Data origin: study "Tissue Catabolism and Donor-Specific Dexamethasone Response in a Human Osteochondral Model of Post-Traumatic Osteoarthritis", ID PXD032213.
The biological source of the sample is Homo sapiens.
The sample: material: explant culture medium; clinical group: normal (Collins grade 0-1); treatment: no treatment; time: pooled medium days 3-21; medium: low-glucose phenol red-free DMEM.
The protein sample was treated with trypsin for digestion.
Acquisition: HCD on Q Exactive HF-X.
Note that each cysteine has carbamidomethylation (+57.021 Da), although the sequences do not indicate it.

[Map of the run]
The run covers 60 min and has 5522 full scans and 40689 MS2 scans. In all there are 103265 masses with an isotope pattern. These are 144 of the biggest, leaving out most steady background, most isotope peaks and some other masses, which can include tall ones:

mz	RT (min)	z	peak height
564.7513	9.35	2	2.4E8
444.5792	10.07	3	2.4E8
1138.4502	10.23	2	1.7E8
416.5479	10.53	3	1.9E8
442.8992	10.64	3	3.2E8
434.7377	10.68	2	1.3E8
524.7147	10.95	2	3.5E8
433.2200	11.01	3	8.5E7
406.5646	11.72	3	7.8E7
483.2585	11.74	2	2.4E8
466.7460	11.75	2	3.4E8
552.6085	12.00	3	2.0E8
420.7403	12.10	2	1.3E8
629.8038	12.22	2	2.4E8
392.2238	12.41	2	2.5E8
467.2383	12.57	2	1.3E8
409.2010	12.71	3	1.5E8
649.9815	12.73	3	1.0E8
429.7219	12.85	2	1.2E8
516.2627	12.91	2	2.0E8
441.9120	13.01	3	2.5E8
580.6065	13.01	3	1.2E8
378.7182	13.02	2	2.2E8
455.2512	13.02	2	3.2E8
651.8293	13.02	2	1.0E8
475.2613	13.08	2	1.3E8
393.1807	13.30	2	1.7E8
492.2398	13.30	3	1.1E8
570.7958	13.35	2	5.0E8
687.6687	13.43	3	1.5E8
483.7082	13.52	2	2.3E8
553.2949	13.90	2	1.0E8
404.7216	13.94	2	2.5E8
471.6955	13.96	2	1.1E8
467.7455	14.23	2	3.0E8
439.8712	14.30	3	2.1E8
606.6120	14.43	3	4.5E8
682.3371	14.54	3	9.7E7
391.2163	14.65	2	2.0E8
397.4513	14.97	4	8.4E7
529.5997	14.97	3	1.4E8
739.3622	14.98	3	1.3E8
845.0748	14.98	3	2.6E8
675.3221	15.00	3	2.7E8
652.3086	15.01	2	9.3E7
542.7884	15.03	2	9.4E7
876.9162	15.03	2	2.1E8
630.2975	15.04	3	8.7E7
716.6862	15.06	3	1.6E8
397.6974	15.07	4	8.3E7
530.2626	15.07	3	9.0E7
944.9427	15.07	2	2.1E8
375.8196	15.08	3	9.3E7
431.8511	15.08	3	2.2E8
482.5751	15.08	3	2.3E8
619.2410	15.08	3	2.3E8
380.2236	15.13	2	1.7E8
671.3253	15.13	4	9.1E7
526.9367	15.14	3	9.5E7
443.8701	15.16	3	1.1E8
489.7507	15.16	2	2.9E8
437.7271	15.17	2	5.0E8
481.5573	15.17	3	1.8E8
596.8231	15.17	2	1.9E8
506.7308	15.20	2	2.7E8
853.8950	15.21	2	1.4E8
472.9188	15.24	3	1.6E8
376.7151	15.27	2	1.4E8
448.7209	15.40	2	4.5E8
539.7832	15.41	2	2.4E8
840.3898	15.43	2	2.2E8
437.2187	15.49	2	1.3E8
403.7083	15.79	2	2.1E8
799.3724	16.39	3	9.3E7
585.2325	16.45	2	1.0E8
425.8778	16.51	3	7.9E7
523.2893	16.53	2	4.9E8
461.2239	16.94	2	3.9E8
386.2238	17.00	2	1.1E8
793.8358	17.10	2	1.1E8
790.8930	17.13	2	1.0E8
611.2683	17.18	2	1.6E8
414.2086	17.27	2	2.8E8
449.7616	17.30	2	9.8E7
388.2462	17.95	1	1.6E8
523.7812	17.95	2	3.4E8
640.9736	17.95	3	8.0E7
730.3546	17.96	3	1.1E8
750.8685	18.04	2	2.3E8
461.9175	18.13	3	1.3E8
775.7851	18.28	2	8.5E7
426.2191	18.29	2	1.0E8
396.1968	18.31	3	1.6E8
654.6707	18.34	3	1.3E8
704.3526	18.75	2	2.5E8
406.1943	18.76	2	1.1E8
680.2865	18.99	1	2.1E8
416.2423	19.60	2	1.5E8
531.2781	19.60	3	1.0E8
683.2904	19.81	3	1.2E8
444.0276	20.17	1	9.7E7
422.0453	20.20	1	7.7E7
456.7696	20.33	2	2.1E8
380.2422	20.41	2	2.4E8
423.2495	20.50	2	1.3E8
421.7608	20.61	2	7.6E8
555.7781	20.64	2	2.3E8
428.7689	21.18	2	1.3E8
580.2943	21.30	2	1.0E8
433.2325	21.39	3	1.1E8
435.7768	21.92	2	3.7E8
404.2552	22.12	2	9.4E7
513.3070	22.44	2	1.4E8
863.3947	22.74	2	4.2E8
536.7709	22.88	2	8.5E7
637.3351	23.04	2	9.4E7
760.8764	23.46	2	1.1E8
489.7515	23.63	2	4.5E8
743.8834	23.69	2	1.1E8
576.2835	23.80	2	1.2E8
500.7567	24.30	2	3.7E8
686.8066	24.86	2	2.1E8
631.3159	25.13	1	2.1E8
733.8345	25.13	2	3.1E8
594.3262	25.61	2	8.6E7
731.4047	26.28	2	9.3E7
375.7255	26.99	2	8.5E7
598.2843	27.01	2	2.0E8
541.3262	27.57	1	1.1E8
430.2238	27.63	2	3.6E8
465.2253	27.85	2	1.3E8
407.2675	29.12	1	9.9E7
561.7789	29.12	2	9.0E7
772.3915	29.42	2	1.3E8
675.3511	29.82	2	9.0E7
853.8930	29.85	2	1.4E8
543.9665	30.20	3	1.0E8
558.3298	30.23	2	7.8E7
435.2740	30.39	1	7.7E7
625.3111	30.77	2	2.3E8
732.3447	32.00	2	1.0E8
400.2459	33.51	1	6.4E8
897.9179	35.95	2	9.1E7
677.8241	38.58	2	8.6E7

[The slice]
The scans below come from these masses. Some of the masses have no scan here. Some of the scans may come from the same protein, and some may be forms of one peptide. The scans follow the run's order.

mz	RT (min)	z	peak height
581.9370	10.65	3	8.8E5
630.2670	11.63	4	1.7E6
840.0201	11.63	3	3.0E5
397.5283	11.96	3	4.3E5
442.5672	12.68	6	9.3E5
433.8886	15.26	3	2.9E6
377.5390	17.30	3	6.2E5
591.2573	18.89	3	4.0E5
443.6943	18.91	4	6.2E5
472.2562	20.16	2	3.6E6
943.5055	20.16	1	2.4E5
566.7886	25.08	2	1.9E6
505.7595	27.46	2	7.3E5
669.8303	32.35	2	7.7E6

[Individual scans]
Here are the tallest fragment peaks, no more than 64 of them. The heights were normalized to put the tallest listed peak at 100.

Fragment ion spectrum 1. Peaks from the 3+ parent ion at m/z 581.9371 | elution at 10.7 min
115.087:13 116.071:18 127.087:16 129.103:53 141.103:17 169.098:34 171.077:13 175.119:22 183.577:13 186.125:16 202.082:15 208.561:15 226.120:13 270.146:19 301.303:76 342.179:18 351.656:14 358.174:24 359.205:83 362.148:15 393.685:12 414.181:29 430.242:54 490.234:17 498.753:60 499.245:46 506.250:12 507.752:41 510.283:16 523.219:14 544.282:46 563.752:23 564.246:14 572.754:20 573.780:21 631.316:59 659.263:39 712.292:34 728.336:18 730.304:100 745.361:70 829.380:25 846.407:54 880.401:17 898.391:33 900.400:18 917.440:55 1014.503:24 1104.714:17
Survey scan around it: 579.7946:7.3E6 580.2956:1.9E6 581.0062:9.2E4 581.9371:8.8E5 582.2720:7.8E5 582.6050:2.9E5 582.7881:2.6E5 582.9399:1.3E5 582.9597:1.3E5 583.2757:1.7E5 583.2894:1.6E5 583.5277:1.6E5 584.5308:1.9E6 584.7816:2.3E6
Peaks accounted for:
- y1 +R, 175.119
- y3 +PS, 359.205
- y4 +A, 430.242
- y5 +N, 544.282
- y6 +S, 631.316
- y7 +N, 745.361
- y8 +T, 846.407
- y9 +A, 917.440
- y10 +P, 1014.503
- y10++, 507.752
- b4, 358.174
- b7 +GED, 659.263
- b8 +A, 730.304
- b9++ +P, 414.181
- b10 +A, 898.391
- y3-NH3, 342.179
- y7-NH3, 728.336
- y8-NH3, 829.380
- y10-NH3++, 499.245
- b3-NH3, 226.120
- b4-NH3++, 171.077
- b8-H2O, 712.292
- internal AP-CO, 141.103
- internal AP, 169.098
- internal GK, 186.125
- internal NS, 202.082
- internal PAT, 270.146
Suggested sequence: GGKDGEDAPATNSNAPSR (0.99)
Protein: Fibronectin type III domain-containing protein 1 (FNDC1, Q4ZHG4)

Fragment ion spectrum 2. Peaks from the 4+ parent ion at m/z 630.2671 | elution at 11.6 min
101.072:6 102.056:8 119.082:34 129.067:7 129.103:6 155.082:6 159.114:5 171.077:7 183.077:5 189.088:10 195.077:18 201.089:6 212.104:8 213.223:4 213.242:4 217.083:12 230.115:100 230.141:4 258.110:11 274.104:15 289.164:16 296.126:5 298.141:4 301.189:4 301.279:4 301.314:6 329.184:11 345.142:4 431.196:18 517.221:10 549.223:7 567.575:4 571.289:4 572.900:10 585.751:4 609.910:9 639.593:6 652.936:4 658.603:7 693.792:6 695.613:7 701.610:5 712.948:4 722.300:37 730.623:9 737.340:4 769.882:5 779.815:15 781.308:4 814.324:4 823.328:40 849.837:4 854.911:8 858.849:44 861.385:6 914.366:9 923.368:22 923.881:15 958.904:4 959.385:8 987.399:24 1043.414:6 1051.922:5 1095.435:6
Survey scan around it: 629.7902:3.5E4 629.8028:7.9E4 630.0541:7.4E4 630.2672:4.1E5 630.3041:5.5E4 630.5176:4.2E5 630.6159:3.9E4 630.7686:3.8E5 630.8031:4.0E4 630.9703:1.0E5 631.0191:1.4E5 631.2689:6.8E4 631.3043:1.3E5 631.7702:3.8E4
Peaks accounted for:
- y3 +GGR, 289.164
- y8, 861.385
- y8++, 431.196
- y10++ +GD, 517.221
- y11++ +H, 585.751
- y13++ +ES, 693.792
- y14++ +G, 722.300
- y15++ +D, 779.815
- y16++ +S, 823.328
- y16+++, 549.223
- y17++ +A, 858.849
- y17+++, 572.900
- y18++ +E, 923.368
- y19+++ +A, 639.593
- y20++ +G, 987.399
- y20+++, 658.603
- y21++ +E, 1051.922
- y21+++, 701.610
- y22++ +S, 1095.435
- y22+++, 730.623
- b2 +TQ, 230.115
- b3 +V, 329.184
- y9-NH3, 959.385
- y16-H2O++, 814.324
- y17-H2O++, 849.837
- y18-H2O++, 914.366
- y21-NH3++, 1043.414
- b2-H2O, 212.104
- a3, 301.189
- internal GA, 129.067
- internal AE-H2O, 183.077
- internal SE-CO, 189.088
- internal AE, 201.089
- internal SE, 217.083
- internal EGA, 258.110
- internal SEG, 274.104
- internal SEGA, 345.142
- Q immonium, 101.072
- E immonium, 102.056
Suggested sequence: TQVSEGAEASDGESHGDGDREDGGR (0.99)
Protein: Fibronectin type III domain-containing protein 1 (FNDC1, Q4ZHG4)

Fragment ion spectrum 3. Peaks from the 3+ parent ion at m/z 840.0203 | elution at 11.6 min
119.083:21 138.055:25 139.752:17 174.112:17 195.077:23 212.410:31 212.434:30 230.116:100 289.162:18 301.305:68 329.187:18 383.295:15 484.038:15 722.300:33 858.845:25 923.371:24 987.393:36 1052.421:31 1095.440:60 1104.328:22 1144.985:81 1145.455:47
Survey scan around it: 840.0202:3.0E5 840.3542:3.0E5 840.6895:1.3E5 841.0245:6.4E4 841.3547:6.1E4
The same neutral mass as scan 2, at another charge and at about the same time. Recurring here: that scan's b2, b3, y3, y14++, y17++, y18++, y20++ and y22++.
Peaks accounted for:
- y3 +GGR, 289.162
- y14++, 722.300
- y17++ +ASD, 858.845
- y18++ +E, 923.371
- y20++ +GA, 987.393
- y22++ +SE, 1095.440
- y23++ +V, 1144.985
- b2 +TQ, 230.116
- b3 +V, 329.187
Suggested sequence: TQVSEGAEASDGESHGDGDREDGGR (0.90)
Protein: Fibronectin type III domain-containing protein 1 (FNDC1, Q4ZHG4)

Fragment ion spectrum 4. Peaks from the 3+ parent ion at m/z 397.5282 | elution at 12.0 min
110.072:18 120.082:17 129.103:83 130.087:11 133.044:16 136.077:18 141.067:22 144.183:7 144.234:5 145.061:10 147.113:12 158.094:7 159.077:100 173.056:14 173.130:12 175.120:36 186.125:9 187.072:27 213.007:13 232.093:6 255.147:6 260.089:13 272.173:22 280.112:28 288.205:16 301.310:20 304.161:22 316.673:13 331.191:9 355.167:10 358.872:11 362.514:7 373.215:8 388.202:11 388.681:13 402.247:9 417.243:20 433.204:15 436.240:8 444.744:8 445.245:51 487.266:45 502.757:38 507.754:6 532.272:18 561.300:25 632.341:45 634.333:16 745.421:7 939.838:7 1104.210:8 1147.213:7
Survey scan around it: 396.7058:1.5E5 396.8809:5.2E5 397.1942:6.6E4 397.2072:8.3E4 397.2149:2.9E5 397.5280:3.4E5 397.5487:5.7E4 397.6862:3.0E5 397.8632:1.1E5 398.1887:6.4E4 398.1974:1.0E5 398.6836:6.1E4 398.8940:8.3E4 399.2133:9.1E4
Peaks accounted for:
- y1 +R, 175.120
- y2 +E, 304.161
- y3 +E, 433.204
- y4 +K, 561.300
- y5 +A, 632.341
- y5++, 316.673
- y6 +L, 745.421
- y6++, 373.215
- y8++ +GS, 445.245
- y9++ +D, 502.757
- b2 +DA, 187.072
- y1-NH3, 158.094
- y8-H2O++, 436.240
- a2, 159.077
- internal GS, 145.061
- internal DG, 173.056
- internal DGS, 260.089
Suggested sequence: DADGSLAKEER (0.99)
Protein: Fibronectin type III domain-containing protein 1 (FNDC1, Q4ZHG4)

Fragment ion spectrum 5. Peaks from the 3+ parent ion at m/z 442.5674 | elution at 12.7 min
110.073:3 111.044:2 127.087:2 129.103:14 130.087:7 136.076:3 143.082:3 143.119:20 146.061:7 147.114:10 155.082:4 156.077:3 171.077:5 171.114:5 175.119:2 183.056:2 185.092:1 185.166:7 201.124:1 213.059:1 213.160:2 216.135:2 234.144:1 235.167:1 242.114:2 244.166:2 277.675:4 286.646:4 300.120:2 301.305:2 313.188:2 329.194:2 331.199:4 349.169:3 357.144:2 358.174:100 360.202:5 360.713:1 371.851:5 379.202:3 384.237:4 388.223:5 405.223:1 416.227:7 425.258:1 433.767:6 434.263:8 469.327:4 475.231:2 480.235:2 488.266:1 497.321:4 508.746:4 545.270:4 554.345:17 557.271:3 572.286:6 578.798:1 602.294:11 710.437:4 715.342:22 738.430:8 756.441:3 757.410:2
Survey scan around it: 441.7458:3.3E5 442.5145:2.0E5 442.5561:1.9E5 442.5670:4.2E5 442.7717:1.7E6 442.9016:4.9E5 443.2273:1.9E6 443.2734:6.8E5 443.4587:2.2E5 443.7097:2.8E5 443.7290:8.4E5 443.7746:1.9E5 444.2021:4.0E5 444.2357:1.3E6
Peaks accounted for:
- y1 +R, 175.119
- y3 +GQ, 360.202
- y4 +N[+0.9840], 475.231
- y5 +P, 572.286
- y5++, 286.646
- y7 +GK, 757.410
- y7++, 379.202
- y9++ +SN[+0.9840], 480.235
- y10++ +G, 508.746
- y11++ +P, 557.271
- y11+++, 371.851
- b2 +VL, 213.160
- a2, 185.166
Suggested sequence: VLPGSN[+0.9840]GKPN[+0.9840]GQR (0.85)
Protein: Fibronectin type III domain-containing protein 1 (FNDC1, Q4ZHG4)

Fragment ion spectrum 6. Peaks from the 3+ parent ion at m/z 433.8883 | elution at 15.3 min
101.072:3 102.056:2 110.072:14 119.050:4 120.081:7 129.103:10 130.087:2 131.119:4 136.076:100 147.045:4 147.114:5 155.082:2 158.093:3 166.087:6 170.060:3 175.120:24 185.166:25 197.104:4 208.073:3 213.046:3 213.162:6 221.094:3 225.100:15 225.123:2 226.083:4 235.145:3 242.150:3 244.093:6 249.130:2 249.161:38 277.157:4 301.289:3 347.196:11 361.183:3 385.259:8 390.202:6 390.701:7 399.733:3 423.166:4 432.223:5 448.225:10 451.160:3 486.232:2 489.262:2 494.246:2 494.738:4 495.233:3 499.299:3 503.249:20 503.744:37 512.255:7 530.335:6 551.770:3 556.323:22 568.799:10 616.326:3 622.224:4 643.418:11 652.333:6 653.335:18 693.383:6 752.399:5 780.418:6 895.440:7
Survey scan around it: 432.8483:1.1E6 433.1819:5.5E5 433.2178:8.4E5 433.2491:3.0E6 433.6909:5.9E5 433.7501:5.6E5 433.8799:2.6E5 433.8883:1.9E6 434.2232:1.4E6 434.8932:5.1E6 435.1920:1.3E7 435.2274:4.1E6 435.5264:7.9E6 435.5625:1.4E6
Peaks accounted for:
- y1 +R, 175.120
- y3 +PL, 385.259
- y4 +N, 499.299
- y5 +G, 556.323
- y6 +H, 693.383
- y6++, 347.196
- y7 +S, 780.418
- y8 +D, 895.440
- y8++, 448.225
- y9++ +Q, 512.255
- y10++ +L, 568.799
- b2 +YL, 277.157
- y1-NH3, 158.093
- y9-H2O++, 503.249
- y9-NH3++, 503.744
- a2, 249.161
- internal SH-CO, 197.104
- internal SH, 225.100
- internal LQ, 242.150
- internal QD, 244.093
- Q immonium, 101.072
- H immonium, 110.072
- Y immonium, 136.076
Suggested sequence: YLQDSHGNPLR (0.99)
Protein: Fibronectin type III domain-containing protein 1 (FNDC1, Q4ZHG4)

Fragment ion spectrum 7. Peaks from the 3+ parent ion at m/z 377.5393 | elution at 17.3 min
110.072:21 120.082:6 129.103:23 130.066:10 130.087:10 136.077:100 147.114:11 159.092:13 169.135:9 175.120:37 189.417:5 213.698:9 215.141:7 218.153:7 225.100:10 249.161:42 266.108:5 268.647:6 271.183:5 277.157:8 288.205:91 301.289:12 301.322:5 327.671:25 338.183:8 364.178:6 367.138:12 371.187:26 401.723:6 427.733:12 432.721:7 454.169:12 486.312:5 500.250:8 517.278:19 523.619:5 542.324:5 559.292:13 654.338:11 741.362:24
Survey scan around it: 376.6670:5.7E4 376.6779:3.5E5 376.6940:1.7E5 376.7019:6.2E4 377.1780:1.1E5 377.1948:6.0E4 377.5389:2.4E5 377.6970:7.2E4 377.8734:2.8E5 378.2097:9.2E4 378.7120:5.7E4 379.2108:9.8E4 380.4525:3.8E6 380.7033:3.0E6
Peaks accounted for:
- y1 +R, 175.120
- y2 +I, 288.205
- y4 +ND, 517.278
- y5 +H, 654.338
- y5++, 327.671
- y6 +S, 741.362
- y6++, 371.187
- y7++ +L, 427.733
- b2 +LY, 277.157
- y2-NH3, 271.183
- y4-NH3, 500.250
- a2, 249.161
- internal SH, 225.100
- internal LSH, 338.183
- internal HND, 367.138
- internal SHND, 454.169
- H immonium, 110.072
- Y immonium, 136.077
Suggested sequence: LYLSHNDIR (0.99)
Protein: Chondroadherin (CHAD, O15335)

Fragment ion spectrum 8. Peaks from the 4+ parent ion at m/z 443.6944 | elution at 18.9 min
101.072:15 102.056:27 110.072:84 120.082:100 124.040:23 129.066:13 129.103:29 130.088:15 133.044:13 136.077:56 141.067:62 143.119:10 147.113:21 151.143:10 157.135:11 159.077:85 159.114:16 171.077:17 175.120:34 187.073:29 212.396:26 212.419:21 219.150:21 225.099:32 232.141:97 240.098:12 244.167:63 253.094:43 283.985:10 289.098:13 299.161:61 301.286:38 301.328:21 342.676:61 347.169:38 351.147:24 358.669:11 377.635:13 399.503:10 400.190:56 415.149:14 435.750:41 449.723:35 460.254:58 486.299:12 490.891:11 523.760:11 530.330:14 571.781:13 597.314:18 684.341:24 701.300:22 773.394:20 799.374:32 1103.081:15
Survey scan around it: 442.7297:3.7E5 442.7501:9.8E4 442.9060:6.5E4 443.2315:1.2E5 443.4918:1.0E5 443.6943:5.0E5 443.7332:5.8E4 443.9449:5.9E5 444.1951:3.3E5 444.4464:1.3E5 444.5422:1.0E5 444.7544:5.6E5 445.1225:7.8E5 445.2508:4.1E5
Peaks accounted for:
- y1 +R, 175.120
- y2 +G, 232.141
- y3 +D, 347.169
- y4 +L, 460.254
- y5 +H, 597.314
- y5++, 299.161
- y6 +S, 684.341
- y6++, 342.676
- y7 +D, 799.374
- y7++, 400.190
- y8++ +V, 449.723
- y12+++, 490.891
- b2 +GE, 187.073
- a2, 159.077
- internal SH, 225.099
- internal DH, 253.094
- internal CQ, 289.098
- Q immonium, 101.072
- E immonium, 102.056
- H immonium, 110.072
- F immonium, 120.082
- C(cam) immonium, 133.044
Suggested sequence: GEDHCQFVDSHLDGR (0.99)
Protein: Fibronectin type III domain-containing protein 1 (FNDC1, Q4ZHG4)

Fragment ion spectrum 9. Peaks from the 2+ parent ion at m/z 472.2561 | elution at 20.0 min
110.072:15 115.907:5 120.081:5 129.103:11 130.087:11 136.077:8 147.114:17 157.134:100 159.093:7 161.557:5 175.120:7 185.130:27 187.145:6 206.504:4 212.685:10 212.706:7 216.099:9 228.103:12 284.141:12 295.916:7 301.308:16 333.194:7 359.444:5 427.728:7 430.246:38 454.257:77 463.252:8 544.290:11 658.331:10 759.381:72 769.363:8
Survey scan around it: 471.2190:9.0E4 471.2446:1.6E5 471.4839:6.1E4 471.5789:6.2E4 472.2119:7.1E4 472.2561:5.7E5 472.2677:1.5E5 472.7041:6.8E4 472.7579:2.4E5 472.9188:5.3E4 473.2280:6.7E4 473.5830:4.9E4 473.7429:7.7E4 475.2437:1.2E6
Peaks accounted for:
- y1 +K, 147.114
- y2 +W, 333.194
- y3 +P, 430.246
- y4 +N, 544.290
- y5 +N, 658.331
- y6 +T, 759.381
- b2 +AL, 185.130
- y1-H2O, 129.103
- y1-NH3, 130.087
- y7-H2O++, 427.728
- a2, 157.134
- prec-H2O++, 463.252
- internal TN, 216.099
- internal PW, 284.141
- W immonium, 159.093
Suggested sequence: ALTNNPWK (0.99)
Protein: Chondroadherin (CHAD, O15335)

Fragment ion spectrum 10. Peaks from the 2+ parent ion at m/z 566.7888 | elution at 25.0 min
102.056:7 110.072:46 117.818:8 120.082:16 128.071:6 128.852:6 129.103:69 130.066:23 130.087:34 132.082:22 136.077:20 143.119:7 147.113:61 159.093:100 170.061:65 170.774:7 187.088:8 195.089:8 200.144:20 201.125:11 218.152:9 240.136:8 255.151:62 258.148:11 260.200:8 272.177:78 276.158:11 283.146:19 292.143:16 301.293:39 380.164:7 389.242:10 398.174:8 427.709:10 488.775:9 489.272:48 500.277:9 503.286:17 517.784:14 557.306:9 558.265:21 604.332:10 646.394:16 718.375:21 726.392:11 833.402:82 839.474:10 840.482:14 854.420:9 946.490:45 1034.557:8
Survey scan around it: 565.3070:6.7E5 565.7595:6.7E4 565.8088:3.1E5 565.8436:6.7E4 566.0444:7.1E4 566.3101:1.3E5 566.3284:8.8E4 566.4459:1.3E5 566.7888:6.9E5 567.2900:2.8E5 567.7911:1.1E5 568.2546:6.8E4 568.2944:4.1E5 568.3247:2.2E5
Peaks accounted for:
- y1 +K, 147.113
- y2 +E, 276.158
- y3 +L, 389.242
- y4 +N, 503.286
- y5 +T, 604.332
- y6 +N, 718.375
- y7 +D, 833.402
- y8 +L, 946.490
- y1-H2O, 129.103
- y1-NH3, 130.087
- y2-H2O, 258.148
- a2, 272.177
- E immonium, 102.056
- W immonium, 159.093
Suggested sequence: WLDNTNLEK (0.99)
Protein: Chondroadherin (CHAD, O15335)

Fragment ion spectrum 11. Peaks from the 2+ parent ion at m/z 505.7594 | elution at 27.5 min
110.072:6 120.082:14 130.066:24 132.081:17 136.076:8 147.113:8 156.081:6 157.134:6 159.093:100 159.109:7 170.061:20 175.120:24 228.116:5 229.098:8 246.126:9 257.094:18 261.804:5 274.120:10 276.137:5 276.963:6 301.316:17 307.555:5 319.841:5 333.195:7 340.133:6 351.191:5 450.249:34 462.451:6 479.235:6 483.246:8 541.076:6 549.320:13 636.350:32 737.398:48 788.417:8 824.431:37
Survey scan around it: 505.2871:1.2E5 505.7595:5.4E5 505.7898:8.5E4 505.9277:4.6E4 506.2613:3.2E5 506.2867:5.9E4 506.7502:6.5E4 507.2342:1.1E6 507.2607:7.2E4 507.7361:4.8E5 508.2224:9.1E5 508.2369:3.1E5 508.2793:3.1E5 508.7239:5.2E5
Peaks accounted for:
- y1 +R, 175.120
- y3 +FQ, 450.249
- y4 +V, 549.320
- y5 +S, 636.350
- y6 +T, 737.398
- y7 +S, 824.431
- b2 +WS, 274.120
- a2, 246.126
- internal FQ, 276.137
- F immonium, 120.082
- W immonium, 159.093
Suggested sequence: WSTSVFQR (0.99)
Protein: Fibronectin type III domain-containing protein 1 (FNDC1, Q4ZHG4)

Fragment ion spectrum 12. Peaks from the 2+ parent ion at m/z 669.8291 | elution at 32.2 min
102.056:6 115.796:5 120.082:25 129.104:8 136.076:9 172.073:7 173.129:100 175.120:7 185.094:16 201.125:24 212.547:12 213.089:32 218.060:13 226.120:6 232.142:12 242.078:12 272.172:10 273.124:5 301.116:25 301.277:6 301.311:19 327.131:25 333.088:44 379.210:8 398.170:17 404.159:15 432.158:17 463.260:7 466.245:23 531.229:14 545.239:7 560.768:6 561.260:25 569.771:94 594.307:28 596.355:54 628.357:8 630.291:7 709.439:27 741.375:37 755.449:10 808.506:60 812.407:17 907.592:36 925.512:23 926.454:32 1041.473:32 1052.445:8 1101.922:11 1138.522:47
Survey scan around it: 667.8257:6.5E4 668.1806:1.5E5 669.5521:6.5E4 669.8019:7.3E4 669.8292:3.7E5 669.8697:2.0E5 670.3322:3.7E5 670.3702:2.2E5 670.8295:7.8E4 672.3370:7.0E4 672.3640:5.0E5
Peaks accounted for:
- y1 +R, 175.120
- y2 +G, 232.142
- y3 +F, 379.210
- y4 +S, 466.245
- y5 +Q, 594.307
- y6 +F, 741.375
- y7 +A, 812.407
- y8 +N, 926.454
- y9 +D, 1041.473
- y10 +P, 1138.522
- y10++, 569.771
- b2 +SI, 201.125
- y10-H2O++, 560.768
- y10-NH3++, 561.260
- a2, 173.129
- internal PD-CO, 185.094
- internal PD, 213.089
- internal DNA, 301.116
- internal PDN, 327.131
- internal PDNA, 398.170
- internal PDNAF, 545.239
- F immonium, 120.082
Suggested sequence: SIPDNAFQSFGR (0.99)
Protein: Chondroadherin (CHAD, O15335)

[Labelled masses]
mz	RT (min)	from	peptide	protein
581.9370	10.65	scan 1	GGKDGEDAPATNSNAPSR	FNDC1
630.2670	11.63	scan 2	TQVSEGAEASDGESHGDGDREDGGR	FNDC1
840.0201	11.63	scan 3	TQVSEGAEASDGESHGDGDREDGGR	FNDC1
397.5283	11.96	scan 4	DADGSLAKEER	FNDC1
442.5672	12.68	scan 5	VLPGSN[+0.9840]GKPN[+0.9840]GQR	FNDC1
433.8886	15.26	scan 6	YLQDSHGNPLR	FNDC1
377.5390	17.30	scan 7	LYLSHNDIR	CHAD
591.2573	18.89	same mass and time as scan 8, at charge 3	GEDHCQFVDSHLDGR	FNDC1
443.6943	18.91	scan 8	GEDHCQFVDSHLDGR	FNDC1
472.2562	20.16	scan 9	ALTNNPWK	CHAD
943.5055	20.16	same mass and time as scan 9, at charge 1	ALTNNPWK	CHAD
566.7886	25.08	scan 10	WLDNTNLEK	CHAD
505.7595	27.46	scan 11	WSTSVFQR	FNDC1
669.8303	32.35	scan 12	SIPDNAFQSFGR	CHAD

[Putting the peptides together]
- Scans 1, 2, 3, 4, 5, 6, 8 and 11: 7 peptides of Fibronectin type III domain-containing protein 1 (FNDC1, Q4ZHG4). These scans cover residues 346-353, 743-760, 775-799, 1214-1224, 1334-1346, 1372-1382 and 1828-1842 of its 1894 residues.
- Scans 7, 9, 10 and 12: 4 peptides of Chondroadherin (CHAD, O15335). These scans cover residues 104-112, 233-244, 250-258 and 296-303 of its 359 residues.